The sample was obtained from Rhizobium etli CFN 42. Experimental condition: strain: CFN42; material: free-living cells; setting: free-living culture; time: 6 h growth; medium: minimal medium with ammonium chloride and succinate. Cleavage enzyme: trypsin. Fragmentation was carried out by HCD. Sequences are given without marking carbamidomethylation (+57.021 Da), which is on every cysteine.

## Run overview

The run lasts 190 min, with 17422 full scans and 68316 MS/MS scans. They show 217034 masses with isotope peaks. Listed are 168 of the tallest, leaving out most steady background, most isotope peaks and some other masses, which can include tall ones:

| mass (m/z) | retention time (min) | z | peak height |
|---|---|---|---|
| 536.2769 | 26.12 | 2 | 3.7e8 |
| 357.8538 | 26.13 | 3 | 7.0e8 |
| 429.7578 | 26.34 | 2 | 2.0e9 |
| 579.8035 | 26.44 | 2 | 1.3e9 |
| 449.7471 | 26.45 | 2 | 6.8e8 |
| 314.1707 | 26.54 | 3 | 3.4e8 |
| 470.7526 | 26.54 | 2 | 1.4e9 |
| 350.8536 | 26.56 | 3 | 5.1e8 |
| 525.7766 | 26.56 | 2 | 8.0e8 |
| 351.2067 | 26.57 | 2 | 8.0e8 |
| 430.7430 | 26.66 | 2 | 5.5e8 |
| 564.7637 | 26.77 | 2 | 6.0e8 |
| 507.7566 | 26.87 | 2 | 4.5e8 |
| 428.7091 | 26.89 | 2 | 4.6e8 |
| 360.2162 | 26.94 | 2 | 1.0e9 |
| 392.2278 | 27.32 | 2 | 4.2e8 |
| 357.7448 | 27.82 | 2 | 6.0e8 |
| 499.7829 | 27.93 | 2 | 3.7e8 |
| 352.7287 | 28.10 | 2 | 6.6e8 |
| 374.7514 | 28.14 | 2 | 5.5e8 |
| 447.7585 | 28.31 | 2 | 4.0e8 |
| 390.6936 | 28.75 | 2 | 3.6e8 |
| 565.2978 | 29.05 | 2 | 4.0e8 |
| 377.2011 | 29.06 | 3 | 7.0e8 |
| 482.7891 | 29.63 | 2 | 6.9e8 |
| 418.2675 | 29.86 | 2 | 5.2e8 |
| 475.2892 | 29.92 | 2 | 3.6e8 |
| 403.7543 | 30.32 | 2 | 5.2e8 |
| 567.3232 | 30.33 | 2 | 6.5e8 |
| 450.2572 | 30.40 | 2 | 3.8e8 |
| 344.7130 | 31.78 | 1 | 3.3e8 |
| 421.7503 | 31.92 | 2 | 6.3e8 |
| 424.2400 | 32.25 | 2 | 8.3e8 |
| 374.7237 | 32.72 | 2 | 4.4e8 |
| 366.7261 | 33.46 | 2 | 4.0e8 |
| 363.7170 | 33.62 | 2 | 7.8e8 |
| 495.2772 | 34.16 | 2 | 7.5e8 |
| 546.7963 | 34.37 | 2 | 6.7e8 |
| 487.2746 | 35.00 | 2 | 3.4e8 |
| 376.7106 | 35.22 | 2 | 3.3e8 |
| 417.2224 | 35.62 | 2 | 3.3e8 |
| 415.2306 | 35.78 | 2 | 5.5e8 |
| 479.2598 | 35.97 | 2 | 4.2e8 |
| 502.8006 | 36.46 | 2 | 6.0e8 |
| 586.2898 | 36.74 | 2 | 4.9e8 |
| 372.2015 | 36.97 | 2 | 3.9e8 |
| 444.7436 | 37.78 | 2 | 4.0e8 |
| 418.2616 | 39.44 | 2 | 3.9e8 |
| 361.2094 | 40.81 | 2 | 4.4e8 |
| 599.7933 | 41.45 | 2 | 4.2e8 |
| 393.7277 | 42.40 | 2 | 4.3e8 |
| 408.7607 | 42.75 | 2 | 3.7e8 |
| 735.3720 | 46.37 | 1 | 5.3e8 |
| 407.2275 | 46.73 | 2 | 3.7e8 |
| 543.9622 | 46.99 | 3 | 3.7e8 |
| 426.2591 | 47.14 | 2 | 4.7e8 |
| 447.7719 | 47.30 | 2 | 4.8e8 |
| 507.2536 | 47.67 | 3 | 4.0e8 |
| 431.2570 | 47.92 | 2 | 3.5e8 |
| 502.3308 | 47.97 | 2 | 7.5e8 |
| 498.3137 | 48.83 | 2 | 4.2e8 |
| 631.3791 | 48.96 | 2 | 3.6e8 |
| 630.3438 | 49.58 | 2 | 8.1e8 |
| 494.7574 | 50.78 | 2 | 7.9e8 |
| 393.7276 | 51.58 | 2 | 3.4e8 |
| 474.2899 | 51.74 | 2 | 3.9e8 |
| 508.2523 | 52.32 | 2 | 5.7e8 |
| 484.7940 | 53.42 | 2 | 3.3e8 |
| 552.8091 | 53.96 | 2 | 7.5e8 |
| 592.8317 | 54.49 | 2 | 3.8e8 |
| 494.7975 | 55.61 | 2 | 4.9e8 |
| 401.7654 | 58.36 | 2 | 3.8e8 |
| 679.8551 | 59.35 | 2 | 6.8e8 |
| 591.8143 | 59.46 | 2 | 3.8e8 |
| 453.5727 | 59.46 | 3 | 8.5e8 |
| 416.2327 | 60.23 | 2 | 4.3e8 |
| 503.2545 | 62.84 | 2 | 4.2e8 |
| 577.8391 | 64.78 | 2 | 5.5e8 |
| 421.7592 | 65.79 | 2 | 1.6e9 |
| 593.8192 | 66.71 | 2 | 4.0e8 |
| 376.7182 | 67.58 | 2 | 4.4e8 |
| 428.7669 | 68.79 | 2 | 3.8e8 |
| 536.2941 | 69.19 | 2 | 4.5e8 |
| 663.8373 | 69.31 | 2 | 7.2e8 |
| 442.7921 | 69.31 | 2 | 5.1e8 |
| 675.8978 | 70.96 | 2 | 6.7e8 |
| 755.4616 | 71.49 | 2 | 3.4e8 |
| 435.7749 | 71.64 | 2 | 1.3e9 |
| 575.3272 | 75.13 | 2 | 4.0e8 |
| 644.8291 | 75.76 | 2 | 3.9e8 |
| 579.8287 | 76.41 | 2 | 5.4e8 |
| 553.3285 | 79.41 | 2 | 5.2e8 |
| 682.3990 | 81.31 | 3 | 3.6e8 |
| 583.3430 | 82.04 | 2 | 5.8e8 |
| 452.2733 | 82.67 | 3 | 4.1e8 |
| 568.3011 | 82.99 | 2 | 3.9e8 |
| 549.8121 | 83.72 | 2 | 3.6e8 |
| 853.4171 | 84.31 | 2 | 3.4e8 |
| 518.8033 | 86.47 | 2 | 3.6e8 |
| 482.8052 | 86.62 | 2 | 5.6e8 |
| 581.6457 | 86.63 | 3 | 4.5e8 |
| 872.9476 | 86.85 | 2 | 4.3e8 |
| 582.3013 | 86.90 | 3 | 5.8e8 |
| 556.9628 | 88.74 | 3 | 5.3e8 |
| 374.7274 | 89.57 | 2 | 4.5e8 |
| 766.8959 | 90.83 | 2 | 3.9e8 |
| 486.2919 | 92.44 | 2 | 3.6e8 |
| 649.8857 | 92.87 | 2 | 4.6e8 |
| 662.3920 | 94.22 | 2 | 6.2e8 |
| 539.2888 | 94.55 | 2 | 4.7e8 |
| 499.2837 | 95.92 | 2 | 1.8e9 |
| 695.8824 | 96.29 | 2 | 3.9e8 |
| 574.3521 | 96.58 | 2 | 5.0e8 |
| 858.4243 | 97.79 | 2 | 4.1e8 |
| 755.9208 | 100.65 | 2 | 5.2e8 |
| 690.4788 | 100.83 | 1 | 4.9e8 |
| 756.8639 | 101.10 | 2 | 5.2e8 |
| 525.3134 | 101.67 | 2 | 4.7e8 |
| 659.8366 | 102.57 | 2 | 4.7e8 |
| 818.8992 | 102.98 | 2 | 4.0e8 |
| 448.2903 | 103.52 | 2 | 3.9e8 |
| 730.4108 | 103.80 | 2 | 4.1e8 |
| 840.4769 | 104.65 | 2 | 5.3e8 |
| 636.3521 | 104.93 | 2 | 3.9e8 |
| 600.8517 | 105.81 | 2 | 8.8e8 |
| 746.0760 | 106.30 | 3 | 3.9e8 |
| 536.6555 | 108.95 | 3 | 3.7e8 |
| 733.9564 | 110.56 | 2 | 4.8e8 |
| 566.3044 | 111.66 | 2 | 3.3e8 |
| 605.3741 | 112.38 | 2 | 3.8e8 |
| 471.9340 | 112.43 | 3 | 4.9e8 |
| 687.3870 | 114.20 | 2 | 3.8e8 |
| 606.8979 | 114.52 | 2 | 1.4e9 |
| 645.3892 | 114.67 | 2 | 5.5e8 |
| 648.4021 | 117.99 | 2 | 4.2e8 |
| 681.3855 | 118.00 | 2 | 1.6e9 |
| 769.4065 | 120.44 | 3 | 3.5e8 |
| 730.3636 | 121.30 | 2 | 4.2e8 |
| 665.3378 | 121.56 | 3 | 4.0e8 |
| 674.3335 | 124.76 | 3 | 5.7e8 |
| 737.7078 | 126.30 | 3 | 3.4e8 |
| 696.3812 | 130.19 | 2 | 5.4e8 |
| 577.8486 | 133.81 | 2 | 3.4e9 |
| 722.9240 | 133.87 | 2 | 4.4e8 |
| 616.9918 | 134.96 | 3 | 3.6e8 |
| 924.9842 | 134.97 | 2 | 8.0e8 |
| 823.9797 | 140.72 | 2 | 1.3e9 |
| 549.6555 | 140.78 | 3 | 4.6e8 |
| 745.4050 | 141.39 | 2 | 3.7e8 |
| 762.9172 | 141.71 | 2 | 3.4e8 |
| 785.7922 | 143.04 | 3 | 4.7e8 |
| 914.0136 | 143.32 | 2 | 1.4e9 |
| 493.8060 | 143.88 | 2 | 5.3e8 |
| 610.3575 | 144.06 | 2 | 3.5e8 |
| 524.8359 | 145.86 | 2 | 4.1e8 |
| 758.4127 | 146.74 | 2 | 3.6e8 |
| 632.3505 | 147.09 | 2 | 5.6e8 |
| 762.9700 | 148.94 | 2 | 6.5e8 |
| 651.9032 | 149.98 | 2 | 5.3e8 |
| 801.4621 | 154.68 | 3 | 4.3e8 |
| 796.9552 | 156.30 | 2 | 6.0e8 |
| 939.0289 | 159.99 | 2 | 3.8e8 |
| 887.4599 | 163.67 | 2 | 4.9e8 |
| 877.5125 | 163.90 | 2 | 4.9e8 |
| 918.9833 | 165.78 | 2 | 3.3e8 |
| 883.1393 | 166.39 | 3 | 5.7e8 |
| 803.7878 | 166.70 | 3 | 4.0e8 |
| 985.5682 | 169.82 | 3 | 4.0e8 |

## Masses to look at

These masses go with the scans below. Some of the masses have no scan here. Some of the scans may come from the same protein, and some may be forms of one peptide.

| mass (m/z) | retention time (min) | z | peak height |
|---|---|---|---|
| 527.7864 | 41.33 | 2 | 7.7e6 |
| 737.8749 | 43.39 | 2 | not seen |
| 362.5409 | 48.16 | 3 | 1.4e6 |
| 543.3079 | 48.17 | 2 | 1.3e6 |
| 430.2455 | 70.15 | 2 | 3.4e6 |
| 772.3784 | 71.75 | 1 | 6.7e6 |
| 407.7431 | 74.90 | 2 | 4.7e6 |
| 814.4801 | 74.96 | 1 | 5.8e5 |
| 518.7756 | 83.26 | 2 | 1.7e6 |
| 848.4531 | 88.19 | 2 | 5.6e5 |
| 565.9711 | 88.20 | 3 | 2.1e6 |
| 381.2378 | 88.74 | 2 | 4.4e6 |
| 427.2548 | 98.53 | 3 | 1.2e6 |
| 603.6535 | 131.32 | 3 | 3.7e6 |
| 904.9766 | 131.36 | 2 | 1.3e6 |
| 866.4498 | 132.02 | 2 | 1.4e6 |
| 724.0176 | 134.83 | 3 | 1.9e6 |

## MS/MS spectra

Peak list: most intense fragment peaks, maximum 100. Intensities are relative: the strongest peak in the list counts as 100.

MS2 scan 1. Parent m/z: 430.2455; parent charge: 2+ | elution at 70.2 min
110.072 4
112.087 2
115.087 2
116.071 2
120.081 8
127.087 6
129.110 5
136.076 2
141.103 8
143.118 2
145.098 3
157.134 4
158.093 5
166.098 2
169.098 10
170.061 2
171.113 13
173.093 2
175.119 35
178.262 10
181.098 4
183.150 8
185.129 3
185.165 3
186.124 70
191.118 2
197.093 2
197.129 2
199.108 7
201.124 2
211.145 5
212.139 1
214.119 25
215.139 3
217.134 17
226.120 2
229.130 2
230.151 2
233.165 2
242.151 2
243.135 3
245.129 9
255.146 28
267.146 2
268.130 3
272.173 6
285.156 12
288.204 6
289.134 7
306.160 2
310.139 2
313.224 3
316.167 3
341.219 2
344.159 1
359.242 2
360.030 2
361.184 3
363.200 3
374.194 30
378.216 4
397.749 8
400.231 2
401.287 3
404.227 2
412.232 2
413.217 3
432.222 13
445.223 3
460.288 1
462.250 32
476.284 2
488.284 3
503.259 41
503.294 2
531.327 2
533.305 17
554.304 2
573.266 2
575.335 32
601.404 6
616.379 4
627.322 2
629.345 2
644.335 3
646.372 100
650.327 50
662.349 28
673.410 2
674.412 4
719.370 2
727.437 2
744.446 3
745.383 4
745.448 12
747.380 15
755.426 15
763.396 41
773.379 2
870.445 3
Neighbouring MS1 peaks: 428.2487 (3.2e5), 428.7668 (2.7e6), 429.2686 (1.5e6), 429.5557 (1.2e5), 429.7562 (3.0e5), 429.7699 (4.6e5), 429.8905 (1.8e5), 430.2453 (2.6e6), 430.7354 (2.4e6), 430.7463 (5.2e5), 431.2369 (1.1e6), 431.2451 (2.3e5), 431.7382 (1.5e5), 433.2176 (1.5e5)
Top candidate: NVAIGVMR
Probability: 99%
Other possibilities: n/a
Protein: Cysteine desulfurase (nifS-1, A0AAN1EJZ6)
Assignments: 646.372 -> y6 | 186.124 -> a2 | 175.119 -> y1 | 462.250 -> y4 | 575.335 -> y5 | 214.119 -> b2 | 745.448 -> y7 | 285.156 -> b3 | 289.134 -> y2-NH3 | 158.093 -> y1-NH3 | 268.130 -> b3-NH3 | 445.223 -> y4-NH3 | 341.219 -> internal-VAIG | 242.151 -> internal-AIG | 629.345 -> y6-NH3 | 112.087 -> imm. R-NH3 | 306.160 -> y2 | 267.146 -> b3-H2O | 197.093 -> b2-NH3

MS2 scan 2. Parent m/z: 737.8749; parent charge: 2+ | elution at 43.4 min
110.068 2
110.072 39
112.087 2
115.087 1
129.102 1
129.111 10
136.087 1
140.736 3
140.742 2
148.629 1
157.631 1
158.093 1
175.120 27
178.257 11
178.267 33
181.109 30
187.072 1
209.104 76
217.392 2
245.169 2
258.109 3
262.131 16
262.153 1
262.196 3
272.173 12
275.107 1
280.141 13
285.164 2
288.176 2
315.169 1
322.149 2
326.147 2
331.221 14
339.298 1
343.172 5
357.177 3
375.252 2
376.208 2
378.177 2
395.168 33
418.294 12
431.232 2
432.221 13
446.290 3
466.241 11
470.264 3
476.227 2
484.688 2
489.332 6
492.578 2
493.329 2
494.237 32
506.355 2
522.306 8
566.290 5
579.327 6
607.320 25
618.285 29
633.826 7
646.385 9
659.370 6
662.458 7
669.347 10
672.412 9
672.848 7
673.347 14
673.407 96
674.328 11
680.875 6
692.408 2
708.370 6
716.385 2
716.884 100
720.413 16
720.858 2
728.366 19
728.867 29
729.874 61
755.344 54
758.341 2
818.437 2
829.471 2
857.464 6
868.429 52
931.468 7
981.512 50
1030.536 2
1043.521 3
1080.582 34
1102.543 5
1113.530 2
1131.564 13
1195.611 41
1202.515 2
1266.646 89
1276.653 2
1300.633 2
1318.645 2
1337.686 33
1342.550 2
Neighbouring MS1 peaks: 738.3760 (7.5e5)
Top candidate: HAADVIIHGEAGER
Probability: 99%
Other possibilities: n/a
Protein: Cysteine desulfurase (nifS-1, A0AAN1EJZ6)
Assignments: 1266.646 -> y12 | 209.104 -> b2 | 755.344 -> y7 | 868.429 -> y8 | 981.512 -> y9 | 1195.611 -> y11 | 110.072 -> imm. H | 1080.582 -> y10 | 1337.686 -> y13 | 395.168 -> b4 | 494.237 -> b5 | 181.109 -> a2 | 618.285 -> y6 | 728.867 -> precursor-H2O++ | 175.120 -> y1 | 607.320 -> b6 | 262.131 -> b3-H2O | 432.221 -> y4 | 280.141 -> b3 | 466.241 -> a5 | 669.347 -> y13++ | 633.826 -> y12++ | 579.327 -> a6 | 857.464 -> b8 | 343.172 -> y3-H2O | 258.109 -> internal-AAD | 1043.521 -> b10 | 357.177 -> internal-AADV | 1300.633 -> b13 | 829.471 -> a8 | 476.227 -> b5-H2O | 378.177 -> y7++ | 112.087 -> imm. R-NH3 | 158.093 -> y1-NH3 | 187.072 -> internal-AD

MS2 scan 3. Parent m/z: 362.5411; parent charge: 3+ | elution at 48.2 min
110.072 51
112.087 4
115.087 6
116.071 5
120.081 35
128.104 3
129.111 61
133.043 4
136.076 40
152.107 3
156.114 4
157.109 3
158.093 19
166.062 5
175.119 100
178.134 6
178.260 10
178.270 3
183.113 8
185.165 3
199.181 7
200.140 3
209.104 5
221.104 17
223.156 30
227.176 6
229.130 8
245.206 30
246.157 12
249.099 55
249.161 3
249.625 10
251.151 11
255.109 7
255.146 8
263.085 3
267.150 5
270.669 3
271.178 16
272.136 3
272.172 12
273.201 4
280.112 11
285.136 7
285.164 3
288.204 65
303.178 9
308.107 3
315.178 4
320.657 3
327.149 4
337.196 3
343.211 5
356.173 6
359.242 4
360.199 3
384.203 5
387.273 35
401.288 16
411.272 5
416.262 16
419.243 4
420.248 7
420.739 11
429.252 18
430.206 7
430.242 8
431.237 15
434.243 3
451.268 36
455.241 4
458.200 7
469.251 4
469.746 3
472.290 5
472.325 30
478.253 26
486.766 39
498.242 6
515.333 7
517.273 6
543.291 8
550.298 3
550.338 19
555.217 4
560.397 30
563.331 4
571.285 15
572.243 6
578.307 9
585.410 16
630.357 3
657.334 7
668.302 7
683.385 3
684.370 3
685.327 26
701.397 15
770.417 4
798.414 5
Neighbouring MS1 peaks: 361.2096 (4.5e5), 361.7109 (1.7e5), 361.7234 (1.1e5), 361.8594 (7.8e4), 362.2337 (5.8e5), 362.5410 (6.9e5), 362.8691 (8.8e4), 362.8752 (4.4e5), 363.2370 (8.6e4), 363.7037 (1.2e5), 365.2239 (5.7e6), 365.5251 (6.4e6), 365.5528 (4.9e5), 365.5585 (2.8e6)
Top candidate: LDRGENILR
Probability: 99%
Other possibilities: n/a
Protein: Probable universal stress protein (RHE_CH01233, Q2KAU8)
Assignments: 175.119 -> y1 | 288.204 -> y2 | 486.766 -> y8++ | 685.327 -> b6 | 478.253 -> y8-NH3++ | 158.093 -> y1-NH3 | 429.252 -> y7++ | 401.288 -> y3 | 271.178 -> y2-NH3 | 701.397 -> y6 | 571.285 -> b5 | 420.739 -> y7-NH3++ | 543.291 -> a5 | 420.248 -> y7-H2O++ | 668.302 -> b6-NH3 | 657.334 -> a6 | 458.200 -> internal-DRGE | 515.333 -> y4 | 798.414 -> b7 | 112.087 -> imm. R-NH3 | 770.417 -> a7 | 157.109 -> y1-H2O | 683.385 -> y6-H2O | 684.370 -> y6-NH3

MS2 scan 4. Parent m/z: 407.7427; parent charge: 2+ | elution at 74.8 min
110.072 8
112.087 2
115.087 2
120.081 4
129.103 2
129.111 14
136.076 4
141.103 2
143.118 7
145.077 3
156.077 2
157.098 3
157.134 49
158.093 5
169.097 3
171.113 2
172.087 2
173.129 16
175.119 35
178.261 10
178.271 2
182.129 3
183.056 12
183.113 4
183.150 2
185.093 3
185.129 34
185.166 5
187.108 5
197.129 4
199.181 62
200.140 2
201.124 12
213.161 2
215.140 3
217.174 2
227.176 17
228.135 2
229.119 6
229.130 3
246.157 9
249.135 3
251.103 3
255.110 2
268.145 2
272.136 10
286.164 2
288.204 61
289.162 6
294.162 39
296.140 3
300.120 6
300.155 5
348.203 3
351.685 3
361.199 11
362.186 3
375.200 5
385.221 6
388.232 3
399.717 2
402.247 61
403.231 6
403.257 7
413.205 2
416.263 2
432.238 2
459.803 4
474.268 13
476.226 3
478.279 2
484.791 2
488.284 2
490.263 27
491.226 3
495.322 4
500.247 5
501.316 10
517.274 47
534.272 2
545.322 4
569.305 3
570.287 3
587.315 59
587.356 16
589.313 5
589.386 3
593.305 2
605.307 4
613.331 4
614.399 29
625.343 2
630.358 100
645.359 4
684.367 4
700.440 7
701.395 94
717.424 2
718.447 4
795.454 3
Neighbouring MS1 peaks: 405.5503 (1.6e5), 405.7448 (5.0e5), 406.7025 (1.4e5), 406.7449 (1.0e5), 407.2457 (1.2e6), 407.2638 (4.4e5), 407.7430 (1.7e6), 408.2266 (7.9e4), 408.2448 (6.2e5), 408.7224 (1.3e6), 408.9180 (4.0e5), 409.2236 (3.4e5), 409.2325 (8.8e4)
Top candidate: IALDINR
Probability: 98%
Other possibilities: n/a
Protein: Cysteine desulfurase (nifS-1, A0AAN1EJZ6)
Assignments: 630.358 -> y5 | 701.395 -> y6 | 402.247 -> y3 | 157.134 -> a2 | 517.274 -> y4 | 175.119 -> y1 | 185.129 -> b2 | 201.124 -> internal-LD-CO | 272.136 -> y2-NH3 | 289.162 -> y2 | 229.119 -> internal-LD | 385.221 -> y3-NH3 | 300.155 -> internal-ALD | 158.093 -> y1-NH3 | 500.247 -> y4-NH3 | 613.331 -> y5-NH3 | 684.367 -> y6-NH3 | 112.087 -> imm. R-NH3 | 228.135 -> internal-IN | 200.140 -> internal-IN-CO

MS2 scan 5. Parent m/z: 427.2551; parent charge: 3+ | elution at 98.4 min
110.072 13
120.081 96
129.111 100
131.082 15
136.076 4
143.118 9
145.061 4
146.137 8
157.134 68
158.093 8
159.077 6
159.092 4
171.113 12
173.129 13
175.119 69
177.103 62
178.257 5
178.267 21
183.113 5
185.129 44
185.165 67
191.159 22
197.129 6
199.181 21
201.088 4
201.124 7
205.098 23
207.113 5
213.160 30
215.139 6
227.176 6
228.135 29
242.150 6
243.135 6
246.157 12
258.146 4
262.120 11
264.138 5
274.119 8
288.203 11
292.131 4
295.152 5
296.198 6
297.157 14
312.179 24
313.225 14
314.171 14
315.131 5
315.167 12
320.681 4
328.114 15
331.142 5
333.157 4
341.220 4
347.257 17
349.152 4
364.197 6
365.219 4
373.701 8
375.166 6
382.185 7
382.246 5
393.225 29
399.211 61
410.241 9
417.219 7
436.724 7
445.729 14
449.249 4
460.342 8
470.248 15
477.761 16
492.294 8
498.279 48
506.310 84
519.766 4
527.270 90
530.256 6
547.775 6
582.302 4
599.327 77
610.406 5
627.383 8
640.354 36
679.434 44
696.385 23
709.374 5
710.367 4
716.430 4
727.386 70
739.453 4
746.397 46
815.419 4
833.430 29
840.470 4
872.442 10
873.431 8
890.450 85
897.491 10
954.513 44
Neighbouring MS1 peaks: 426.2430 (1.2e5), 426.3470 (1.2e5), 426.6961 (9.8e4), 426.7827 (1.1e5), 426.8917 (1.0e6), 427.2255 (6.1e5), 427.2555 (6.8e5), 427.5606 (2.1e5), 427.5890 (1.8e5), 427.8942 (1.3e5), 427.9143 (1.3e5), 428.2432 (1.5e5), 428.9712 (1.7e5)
Top candidate: VLIGGLSLGGTHR
Probability: 99%
Other possibilities: n/a
Protein: Hypothetical conserved protein (RHE_PF00176, Q2JZB9)
Assignments: 527.270 -> y5 | 727.386 -> y7 | 175.119 -> y1 | 185.165 -> a2 | 954.513 -> y10 | 640.354 -> y6 | 213.160 -> b2 | 228.135 -> internal-IGG | 312.179 -> y2 | 477.761 -> y10++ | 470.248 -> y4 | 110.072 -> imm. H | 315.167 -> internal-GGLS | 897.491 -> y9 | 158.093 -> y1-NH3 | 364.197 -> y7++ | 295.152 -> y2-NH3 | 264.138 -> y5++ | 709.374 -> y7-H2O | 341.220 -> internal-LIGG | 449.249 -> y9++ | 320.681 -> y6++ | 258.146 -> internal-GLS | 840.470 -> y8
Further peaks fit a co-eluting peptide: LAGFGSFTVSHR, 3+, precursor 426.89. Ions: 185.129 -> b2 | 242.150 -> b3 | 399.211 -> y3 | 498.279 -> y4 | 599.327 -> y5 | 746.397 -> y6 | 833.430 -> y7 | 890.450 -> y8

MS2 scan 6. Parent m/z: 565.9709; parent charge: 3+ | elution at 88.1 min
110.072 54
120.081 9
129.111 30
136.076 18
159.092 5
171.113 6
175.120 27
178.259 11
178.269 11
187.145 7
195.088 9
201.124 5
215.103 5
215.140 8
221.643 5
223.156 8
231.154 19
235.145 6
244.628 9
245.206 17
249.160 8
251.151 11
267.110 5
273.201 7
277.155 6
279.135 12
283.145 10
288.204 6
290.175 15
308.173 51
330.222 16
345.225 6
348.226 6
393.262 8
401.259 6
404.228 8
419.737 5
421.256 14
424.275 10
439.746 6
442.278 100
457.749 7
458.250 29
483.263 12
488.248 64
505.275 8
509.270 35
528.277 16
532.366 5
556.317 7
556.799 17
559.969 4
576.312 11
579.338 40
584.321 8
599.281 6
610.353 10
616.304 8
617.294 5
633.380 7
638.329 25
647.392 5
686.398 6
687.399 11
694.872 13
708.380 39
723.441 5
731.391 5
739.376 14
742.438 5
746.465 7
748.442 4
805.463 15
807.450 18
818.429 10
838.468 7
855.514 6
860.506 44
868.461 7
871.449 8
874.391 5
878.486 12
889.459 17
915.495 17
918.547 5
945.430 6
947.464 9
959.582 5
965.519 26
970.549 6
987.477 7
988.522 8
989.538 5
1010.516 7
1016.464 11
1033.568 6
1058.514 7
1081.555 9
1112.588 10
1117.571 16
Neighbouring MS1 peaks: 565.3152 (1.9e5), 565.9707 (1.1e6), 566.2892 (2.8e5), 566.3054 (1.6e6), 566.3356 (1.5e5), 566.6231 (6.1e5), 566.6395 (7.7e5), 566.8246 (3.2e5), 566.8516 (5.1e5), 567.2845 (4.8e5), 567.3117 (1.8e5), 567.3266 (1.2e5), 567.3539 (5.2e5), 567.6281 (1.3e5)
Top candidate: LGHLYFSAVEHPAVR
Probability: 99%
Other possibilities: n/a
Protein: Cysteine desulfurase (nifS-1, A0AAN1EJZ6)
Assignments: 442.278 -> y4 | 110.072 -> imm. H | 308.173 -> b3 | 579.338 -> y5 | 708.380 -> y6 | 509.270 -> y13+++ | 175.120 -> y1 | 965.519 -> y9 | 638.329 -> y11++ | 136.076 -> imm. Y | 807.450 -> y7 | 556.799 -> y10++ | 889.459 -> b8 | 1117.571 -> b10 | 528.277 -> y14+++ | 290.175 -> y5++ | 421.256 -> b4 | 694.872 -> y12++ | 483.263 -> y9++ | 878.486 -> y8 | 251.151 -> internal-HL | 818.429 -> b7 | 1112.588 -> y10 | 195.088 -> internal-GH | 120.081 -> imm. F | 393.262 -> a4 | 988.522 -> b9 | 249.160 -> internal-LY-CO | 584.321 -> b5 | 404.228 -> y7++ | 223.156 -> internal-HL-CO | 871.449 -> b8-H2O | 439.746 -> y8++ | 277.155 -> internal-LY | 345.225 -> y3 | 171.113 -> b2 | 731.391 -> b6 | 221.643 -> y4++ | 267.110 -> internal-EH | 559.969 -> precursor-H2O+++

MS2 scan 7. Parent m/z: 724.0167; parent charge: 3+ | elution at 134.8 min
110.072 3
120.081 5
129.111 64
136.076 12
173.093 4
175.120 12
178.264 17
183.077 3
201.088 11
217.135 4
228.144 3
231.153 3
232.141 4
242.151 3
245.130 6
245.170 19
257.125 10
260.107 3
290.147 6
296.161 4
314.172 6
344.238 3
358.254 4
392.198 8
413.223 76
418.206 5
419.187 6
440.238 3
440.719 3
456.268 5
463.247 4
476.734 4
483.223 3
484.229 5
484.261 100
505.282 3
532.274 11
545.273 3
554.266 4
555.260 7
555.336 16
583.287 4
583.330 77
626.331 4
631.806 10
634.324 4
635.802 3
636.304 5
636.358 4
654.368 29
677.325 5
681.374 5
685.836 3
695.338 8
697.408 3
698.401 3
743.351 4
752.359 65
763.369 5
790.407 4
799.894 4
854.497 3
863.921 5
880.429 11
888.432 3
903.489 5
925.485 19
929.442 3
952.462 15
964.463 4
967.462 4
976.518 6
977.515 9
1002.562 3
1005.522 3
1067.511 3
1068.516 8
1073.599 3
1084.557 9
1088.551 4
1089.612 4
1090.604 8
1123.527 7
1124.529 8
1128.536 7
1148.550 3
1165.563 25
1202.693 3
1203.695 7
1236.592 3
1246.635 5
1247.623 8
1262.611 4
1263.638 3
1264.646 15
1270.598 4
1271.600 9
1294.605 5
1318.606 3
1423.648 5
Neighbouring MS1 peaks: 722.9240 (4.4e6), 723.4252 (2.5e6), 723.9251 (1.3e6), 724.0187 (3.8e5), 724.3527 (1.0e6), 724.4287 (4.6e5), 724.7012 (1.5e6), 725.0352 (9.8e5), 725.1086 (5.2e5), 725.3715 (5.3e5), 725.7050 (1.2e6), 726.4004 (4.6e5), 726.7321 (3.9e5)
Top candidate: EAIMGAIDVFGNPNSVHGEGR
Probability: 90%
Other possibilities: n/a
Protein: Cysteine desulfurase (nifS-1, A0AAN1EJZ6)
Assignments: 952.462 -> y9 | 175.120 -> y1 | 201.088 -> b2 | 1124.529 -> y11 M+1 | 1123.527 -> y11 | 555.260 -> y5 | 314.172 -> b3 | 120.081 -> imm. F | 418.206 -> y4 | 484.229 -> b5-H2O | 1270.598 -> y12 | 232.141 -> y2 | 476.734 -> y9++ | 173.093 -> a2 | 296.161 -> b3-H2O | 183.077 -> b2-H2O | 110.072 -> imm. H | 635.802 -> y12++

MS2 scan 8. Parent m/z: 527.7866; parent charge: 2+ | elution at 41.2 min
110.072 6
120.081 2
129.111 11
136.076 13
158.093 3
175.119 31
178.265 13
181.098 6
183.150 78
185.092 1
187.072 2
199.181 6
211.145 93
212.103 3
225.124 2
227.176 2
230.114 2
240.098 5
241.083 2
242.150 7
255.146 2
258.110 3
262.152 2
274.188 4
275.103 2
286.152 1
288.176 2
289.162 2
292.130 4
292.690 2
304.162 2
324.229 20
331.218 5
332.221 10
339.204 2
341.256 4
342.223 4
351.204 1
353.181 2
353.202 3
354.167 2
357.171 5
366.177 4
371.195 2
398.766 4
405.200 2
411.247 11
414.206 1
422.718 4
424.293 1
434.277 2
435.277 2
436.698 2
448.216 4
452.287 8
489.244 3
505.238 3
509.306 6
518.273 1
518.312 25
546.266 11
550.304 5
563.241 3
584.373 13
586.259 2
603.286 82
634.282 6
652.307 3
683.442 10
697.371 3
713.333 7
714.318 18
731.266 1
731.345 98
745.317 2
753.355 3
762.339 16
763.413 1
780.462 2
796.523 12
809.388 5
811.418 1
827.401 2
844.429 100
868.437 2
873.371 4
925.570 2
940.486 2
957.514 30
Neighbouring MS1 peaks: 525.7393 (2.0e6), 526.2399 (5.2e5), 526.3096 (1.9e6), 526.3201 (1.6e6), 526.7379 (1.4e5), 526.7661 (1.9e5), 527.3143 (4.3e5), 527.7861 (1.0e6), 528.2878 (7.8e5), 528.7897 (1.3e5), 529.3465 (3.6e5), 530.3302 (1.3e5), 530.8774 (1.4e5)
Top candidate: PLIQGGGQER
Probability: 99%
Other possibilities: n/a
Protein: Cysteine desulfurase (nifS-1, A0AAN1EJZ6)
Assignments: 844.429 -> y8 | 731.345 -> y7 | 211.145 -> b2 | 603.286 -> y6 | 183.150 -> a2 | 175.119 -> y1 | 957.514 -> y9 | 324.229 -> b3 | 714.318 -> y7-NH3 | 546.266 -> y5 | 452.287 -> b4 | 242.150 -> internal-IQ | 713.333 -> y7-H2O | 509.306 -> b5 | 199.181 -> internal-LI-CO | 357.171 -> y7-H2O++ | 240.098 -> internal-QE-H2O | 422.718 -> y8++ | 366.177 -> y7++ | 158.093 -> y1-NH3 | 258.110 -> internal-QE | 489.244 -> y4 | 827.401 -> y8-NH3 | 227.176 -> internal-LI | 304.162 -> y2 | 230.114 -> internal-QE-CO | 940.486 -> y9-NH3 | 586.259 -> y6-NH3 | 434.277 -> b4-H2O | 286.152 -> y2-H2O | 424.293 -> a4

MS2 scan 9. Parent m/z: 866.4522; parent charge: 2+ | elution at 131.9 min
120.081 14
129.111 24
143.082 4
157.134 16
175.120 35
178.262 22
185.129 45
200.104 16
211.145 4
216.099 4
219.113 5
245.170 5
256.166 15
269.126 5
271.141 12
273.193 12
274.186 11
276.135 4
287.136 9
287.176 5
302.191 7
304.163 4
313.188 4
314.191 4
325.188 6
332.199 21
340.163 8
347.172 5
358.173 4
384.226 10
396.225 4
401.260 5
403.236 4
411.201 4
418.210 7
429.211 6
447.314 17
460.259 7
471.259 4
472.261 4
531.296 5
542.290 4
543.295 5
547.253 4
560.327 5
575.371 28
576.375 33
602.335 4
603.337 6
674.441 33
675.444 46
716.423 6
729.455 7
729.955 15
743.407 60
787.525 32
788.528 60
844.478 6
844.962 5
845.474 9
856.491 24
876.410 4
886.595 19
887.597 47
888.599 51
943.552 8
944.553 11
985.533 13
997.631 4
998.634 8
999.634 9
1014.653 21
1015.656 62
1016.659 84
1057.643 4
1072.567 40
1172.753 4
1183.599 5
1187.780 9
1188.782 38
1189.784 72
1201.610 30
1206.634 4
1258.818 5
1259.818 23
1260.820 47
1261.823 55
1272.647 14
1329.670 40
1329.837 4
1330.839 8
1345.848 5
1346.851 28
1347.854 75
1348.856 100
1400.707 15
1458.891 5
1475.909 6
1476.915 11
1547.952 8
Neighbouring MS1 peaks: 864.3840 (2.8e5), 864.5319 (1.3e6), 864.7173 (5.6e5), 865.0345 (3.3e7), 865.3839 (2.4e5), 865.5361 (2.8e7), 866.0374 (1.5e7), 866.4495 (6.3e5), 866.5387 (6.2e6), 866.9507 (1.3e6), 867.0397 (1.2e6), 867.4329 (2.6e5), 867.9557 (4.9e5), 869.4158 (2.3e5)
Top candidate: IAFAGAESELPASAIER
Probability: 99%
Other possibilities: n/a
Protein: Imidazolonepropionase (hutI, Q2K066)
Assignments: 743.407 -> y7 | 185.129 -> b2 | 1072.567 -> y10 | 1329.670 -> y13 | 175.120 -> y1 | 1201.610 -> y11 | 856.491 -> y8 | 332.199 -> b3 | 200.104 -> internal-AGA | 157.134 -> a2 | 1400.707 -> y14 | 1272.647 -> y12 | 120.081 -> imm. F | 985.533 -> y9 | 287.136 -> y2-NH3 | 460.259 -> b5 | 347.172 -> internal-AFAG | 531.296 -> b6 | 1183.599 -> y11-H2O | 403.236 -> b4 | 314.191 -> b3-H2O | 276.135 -> internal-FAG | 471.259 -> y4-NH3 | 304.163 -> y2 | 876.410 -> b9

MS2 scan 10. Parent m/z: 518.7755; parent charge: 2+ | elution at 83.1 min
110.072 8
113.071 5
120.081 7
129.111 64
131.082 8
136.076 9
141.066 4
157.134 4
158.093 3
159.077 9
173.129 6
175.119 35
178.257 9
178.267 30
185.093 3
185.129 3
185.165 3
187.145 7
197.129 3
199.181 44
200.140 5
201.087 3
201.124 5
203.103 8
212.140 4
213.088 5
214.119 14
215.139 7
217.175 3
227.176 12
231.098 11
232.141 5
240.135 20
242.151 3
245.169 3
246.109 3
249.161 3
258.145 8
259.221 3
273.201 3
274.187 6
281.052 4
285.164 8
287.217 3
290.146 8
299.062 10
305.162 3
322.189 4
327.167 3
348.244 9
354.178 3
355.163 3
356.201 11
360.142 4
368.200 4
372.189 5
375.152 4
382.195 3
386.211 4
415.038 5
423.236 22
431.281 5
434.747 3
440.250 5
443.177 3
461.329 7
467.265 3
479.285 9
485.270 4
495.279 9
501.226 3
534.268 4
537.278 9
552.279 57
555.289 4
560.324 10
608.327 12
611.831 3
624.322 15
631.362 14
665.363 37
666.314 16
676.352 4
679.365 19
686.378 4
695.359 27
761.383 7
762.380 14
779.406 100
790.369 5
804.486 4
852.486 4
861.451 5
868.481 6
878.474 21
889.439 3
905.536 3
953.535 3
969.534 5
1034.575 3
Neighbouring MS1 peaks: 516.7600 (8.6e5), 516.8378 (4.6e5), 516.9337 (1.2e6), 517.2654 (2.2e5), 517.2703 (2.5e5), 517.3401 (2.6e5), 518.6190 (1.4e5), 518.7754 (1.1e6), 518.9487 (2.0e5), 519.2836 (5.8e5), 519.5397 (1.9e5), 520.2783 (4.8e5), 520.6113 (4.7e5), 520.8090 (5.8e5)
Top candidate: GTVNIETFR
Probability: 99%
Other possibilities: n/a
Protein: Hypothetical conserved protein (RHE_PF00176, Q2JZB9)
Assignments: 779.406 -> y6 | 552.279 -> y4 | 665.363 -> y5 | 175.119 -> y1 | 423.236 -> y3 | 878.474 -> y7 | 240.135 -> b3-H2O | 762.380 -> y6-NH3 | 159.077 -> b2 | 131.082 -> a2 | 258.145 -> b3 | 120.081 -> imm. F | 372.189 -> b4 | 861.451 -> y7-NH3 | 534.268 -> y4-H2O | 322.189 -> y2 | 141.066 -> b2-H2O | 485.270 -> b5 | 355.163 -> b4-NH3 | 467.265 -> b5-H2O | 354.178 -> b4-H2O | 305.162 -> y2-NH3 | 158.093 -> y1-NH3

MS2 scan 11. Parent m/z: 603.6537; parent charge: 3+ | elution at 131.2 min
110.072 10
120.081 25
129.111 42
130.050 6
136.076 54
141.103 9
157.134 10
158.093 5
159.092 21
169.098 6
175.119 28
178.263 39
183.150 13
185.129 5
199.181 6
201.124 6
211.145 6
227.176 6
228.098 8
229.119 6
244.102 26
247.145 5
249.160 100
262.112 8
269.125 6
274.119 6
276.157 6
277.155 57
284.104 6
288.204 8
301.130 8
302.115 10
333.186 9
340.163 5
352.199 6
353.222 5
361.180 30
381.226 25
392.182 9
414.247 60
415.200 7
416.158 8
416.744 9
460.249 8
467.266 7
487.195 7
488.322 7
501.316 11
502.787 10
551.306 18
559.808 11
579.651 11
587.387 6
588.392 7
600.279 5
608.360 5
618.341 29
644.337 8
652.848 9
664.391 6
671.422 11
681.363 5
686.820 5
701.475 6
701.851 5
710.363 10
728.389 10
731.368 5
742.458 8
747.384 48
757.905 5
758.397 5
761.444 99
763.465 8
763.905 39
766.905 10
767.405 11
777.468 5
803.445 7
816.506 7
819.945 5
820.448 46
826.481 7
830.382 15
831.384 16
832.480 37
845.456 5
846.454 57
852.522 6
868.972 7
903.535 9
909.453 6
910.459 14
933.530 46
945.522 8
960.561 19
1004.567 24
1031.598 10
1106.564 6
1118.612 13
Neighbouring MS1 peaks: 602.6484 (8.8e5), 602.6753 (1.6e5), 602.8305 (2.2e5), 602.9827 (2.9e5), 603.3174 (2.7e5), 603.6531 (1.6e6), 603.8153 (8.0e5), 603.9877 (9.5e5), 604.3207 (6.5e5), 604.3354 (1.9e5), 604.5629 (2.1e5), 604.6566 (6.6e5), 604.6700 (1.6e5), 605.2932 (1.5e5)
Top candidate: LYLDWNATAPLHPAAR
Probability: 99%
Other possibilities: n/a
Protein: Cysteine desulfurase (nifS-1, A0AAN1EJZ6)
Assignments: 249.160 -> a2 | 761.444 -> y7 | 414.247 -> y4 | 277.155 -> b2 | 136.076 -> imm. Y | 933.530 -> y9 | 832.480 -> y8 | 175.119 -> y1 | 381.226 -> y7++ | 1004.567 -> y10 | 159.092 -> imm. W | 551.306 -> y5 | 1118.612 -> y11 | 183.150 -> internal-PL-CO | 767.405 -> y14++ M+1 | 559.808 -> y11++ | 502.787 -> y10++ | 766.905 -> y14++ | 710.363 -> y13++ | 110.072 -> imm. H | 302.115 -> internal-DW | 652.848 -> y12++ | 141.103 -> internal-AP-CO | 416.744 -> y8++ | 392.182 -> internal-YLD | 644.337 -> y12-NH3++ | 301.130 -> internal-WN | 416.158 -> internal-DWN | 487.195 -> internal-DWNA | 467.266 -> y9++ | 415.200 -> internal-LDW | 169.098 -> internal-AP | 211.145 -> internal-PL | 201.124 -> internal-LD-CO | 276.157 -> y5++ | 229.119 -> internal-LD | 664.391 -> y6 | 274.119 -> internal-DW-CO | 757.905 -> y14-H2O++ | 158.093 -> y1-NH3 | 758.397 -> y14-NH3++ | 701.851 -> y13-NH3++

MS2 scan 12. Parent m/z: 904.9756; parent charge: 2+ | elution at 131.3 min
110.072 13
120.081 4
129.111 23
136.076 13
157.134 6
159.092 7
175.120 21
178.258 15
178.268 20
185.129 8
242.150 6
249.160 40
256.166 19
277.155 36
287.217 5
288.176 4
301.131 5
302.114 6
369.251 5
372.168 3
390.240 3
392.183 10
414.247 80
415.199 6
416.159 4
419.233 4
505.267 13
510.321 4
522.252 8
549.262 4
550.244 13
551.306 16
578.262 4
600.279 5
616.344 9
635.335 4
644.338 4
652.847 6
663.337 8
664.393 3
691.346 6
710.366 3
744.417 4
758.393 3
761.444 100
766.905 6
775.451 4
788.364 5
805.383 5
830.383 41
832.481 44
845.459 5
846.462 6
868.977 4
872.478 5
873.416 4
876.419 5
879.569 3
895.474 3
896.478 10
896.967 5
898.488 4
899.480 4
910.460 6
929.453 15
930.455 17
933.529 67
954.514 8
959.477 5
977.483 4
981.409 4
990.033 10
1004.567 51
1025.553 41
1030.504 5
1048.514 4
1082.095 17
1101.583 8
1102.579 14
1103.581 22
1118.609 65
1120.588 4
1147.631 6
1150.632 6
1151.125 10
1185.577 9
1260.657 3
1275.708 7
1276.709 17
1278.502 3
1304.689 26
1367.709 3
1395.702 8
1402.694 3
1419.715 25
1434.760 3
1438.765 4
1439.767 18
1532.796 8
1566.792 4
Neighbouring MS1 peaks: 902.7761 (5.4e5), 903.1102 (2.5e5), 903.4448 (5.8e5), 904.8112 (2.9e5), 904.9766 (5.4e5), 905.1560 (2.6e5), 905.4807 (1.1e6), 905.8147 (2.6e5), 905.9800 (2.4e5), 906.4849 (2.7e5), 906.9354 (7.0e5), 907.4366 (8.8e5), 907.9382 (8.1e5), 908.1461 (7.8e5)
The same neutral mass as scan 11, at another charge and at about the same time. The peaks in common include scan 11's y7, y8, y9, y10, y11, y12++, y13++ and y14++.
Top candidate: LYLDWNATAPLHPAAR
Probability: 99%
Other possibilities: n/a
Protein: Cysteine desulfurase (nifS-1, A0AAN1EJZ6)
Assignments: 761.444 -> y7 | 414.247 -> y4 | 933.529 -> y9 | 1118.609 -> y11 | 1004.567 -> y10 | 832.481 -> y8 | 249.160 -> a2 | 277.155 -> b2 | 1304.689 -> y12 | 1419.715 -> y13 | 175.120 -> y1 | 551.306 -> y5 | 136.076 -> imm. Y | 110.072 -> imm. H | 505.267 -> b4 | 392.183 -> internal-YLD | 1395.702 -> b12 | 1101.583 -> y11-NH3 | 1532.796 -> y14 | 159.092 -> imm. W | 415.199 -> internal-LDW | 691.346 -> b5 | 302.114 -> internal-DW | 766.905 -> y14++ | 652.847 -> y12++ | 876.419 -> b7 | 1030.504 -> b9-H2O | 788.364 -> b6-NH3 | 301.131 -> internal-WN | 805.383 -> b6 | 416.159 -> internal-DWN | 644.338 -> y12-NH3++ | 578.262 -> internal-YLDW | 1048.514 -> b9 | 977.483 -> b8 | 744.417 -> y7-NH3 | 1402.694 -> y13-NH3 | 664.393 -> y6 | 372.168 -> internal-WNA | 710.366 -> y13++ | 758.393 -> y14-NH3++ | 390.240 -> b3 | 1367.709 -> a12

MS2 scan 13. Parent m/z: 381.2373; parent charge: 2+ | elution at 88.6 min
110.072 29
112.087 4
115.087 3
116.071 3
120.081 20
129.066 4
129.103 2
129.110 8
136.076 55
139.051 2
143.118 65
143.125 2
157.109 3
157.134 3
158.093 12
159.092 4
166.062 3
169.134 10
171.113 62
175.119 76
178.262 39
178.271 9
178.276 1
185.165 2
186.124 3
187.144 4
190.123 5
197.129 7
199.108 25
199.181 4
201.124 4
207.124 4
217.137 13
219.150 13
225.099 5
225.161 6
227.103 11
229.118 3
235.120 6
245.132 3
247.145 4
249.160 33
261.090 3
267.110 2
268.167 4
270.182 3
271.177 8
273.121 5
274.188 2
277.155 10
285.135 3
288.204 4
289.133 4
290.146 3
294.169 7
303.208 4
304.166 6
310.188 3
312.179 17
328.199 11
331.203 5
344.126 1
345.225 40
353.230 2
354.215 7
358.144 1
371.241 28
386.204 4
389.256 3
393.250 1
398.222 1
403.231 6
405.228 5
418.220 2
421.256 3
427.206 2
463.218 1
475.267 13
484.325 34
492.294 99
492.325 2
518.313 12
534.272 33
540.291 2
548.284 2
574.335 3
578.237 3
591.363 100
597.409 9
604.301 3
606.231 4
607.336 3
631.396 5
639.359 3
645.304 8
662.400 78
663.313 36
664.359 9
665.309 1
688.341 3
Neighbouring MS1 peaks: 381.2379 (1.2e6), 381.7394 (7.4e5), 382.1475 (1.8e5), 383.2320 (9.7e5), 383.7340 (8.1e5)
Top candidate: VAVFGIR
Probability: 99%
Other possibilities: n/a
Protein: Hypothetical conserved protein (RHE_PF00176, Q2JZB9)
Assignments: 591.363 -> y5 | 492.294 -> y4 | 662.400 -> y6 | 175.119 -> y1 | 143.118 -> a2 | 171.113 -> b2 | 345.225 -> y3 | 120.081 -> imm. F | 219.150 -> internal-VF-CO | 475.267 -> y4-NH3 | 158.093 -> y1-NH3 | 328.199 -> y3-NH3 | 271.177 -> y2-NH3 | 304.166 -> internal-VFG | 247.145 -> internal-VF | 288.204 -> y2 | 112.087 -> imm. R-NH3 | 270.182 -> b3 | 574.335 -> y5-NH3 | 157.109 -> y1-H2O

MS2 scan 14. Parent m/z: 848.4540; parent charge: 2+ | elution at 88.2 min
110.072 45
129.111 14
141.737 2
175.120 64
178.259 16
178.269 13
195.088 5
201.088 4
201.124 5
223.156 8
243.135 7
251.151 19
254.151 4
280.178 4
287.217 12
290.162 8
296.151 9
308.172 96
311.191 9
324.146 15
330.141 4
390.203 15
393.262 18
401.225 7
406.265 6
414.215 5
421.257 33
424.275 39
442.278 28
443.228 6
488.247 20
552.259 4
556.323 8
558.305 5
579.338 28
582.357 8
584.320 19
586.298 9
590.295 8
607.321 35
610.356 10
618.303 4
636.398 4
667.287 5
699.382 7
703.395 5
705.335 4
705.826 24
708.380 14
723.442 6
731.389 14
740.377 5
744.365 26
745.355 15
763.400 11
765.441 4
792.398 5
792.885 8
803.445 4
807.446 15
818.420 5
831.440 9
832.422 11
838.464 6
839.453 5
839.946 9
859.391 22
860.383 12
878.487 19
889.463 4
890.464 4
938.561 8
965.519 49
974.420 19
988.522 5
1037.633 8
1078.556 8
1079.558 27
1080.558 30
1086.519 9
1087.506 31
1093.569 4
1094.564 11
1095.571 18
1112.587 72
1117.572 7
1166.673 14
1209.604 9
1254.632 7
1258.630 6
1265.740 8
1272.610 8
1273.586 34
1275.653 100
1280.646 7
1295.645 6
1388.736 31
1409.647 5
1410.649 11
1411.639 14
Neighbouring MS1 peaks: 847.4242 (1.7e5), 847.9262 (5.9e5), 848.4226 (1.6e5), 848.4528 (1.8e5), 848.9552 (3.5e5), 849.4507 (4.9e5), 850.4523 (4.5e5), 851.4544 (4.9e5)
Same neutral mass as scan 6, in a different charge state and at about the same time. Recurring here: that scan's y1, y4, y5, y6, y7, y8, y9 and y10.
Top candidate: LGHLYFSAVEHPAVR
Probability: 99%
Other possibilities: n/a
Protein: Cysteine desulfurase (nifS-1, A0AAN1EJZ6)
Assignments: 1275.653 -> y11 | 308.172 -> b3 | 1112.587 -> y10 | 175.120 -> y1 | 965.519 -> y9 | 110.072 -> imm. H | 421.257 -> b4 | 1388.736 -> y12 | 579.338 -> y5 | 442.278 -> y4 | 878.487 -> y8 | 251.151 -> internal-HL | 584.320 -> b5 | 393.262 -> a4 | 1095.571 -> y10-NH3 | 807.446 -> y7 | 731.389 -> b6 | 708.380 -> y6 | 763.400 -> y13++ | 839.946 -> precursor-NH3++ | 290.162 -> b3-H2O | 556.323 -> a5 | 223.156 -> internal-HL-CO | 1117.572 -> b10 | 1254.632 -> b11 | 1258.630 -> y11-NH3 | 839.453 -> precursor-H2O++ | 703.395 -> a6 | 818.420 -> b7 | 414.215 -> internal-HLY | 988.522 -> b9 | 195.088 -> internal-GH | 280.178 -> a3 | 889.463 -> b8

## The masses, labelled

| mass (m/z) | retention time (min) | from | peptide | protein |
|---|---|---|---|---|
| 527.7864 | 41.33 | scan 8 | PLIQGGGQER | nifS-1 |
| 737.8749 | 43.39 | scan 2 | HAADVIIHGEAGER | nifS-1 |
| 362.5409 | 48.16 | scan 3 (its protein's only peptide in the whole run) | LDRGENILR | Probable universal stress protein (Q2KAU8) (rests on one peptide) |
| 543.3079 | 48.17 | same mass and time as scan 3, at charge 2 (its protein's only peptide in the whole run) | LDRGENILR | Probable universal stress protein (Q2KAU8) (rests on one peptide) |
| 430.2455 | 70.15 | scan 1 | NVAIGVMR | nifS-1 |
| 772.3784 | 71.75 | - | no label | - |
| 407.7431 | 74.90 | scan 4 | IALDINR | nifS-1 |
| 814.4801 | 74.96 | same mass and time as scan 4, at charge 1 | IALDINR | nifS-1 |
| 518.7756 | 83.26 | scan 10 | GTVNIETFR | Hypothetical conserved protein (Q2JZB9) |
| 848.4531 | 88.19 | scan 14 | LGHLYFSAVEHPAVR | nifS-1 |
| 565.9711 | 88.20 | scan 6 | LGHLYFSAVEHPAVR | nifS-1 |
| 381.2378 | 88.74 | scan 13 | VAVFGIR | Hypothetical conserved protein (Q2JZB9) |
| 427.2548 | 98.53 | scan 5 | VLIGGLSLGGTHR | Hypothetical conserved protein (Q2JZB9) |
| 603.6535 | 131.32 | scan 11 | LYLDWNATAPLHPAAR | nifS-1 |
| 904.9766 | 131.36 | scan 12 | LYLDWNATAPLHPAAR | nifS-1 |
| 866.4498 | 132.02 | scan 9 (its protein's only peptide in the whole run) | IAFAGAESELPASAIER | hutI (rests on one peptide) |
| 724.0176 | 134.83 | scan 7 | EAIMGAIDVFGNPNSVHGEGR | nifS-1 |

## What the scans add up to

- Scans 1, 2, 4, 6, 7, 8, 11, 12 and 14: 7 peptides of Cysteine desulfurase (nifS-1, A0AAN1EJZ6). These scans cover residues 6-42, 93-107, 189-195, 228-237, 267-274 and 284-297 of its 388 residues.
- Scans 5, 10 and 13: 3 peptides of Hypothetical conserved protein (RHE_PF00176, Q2JZB9). These scans cover residues 158-164, 197-209 and 244-252 of its 366 residues.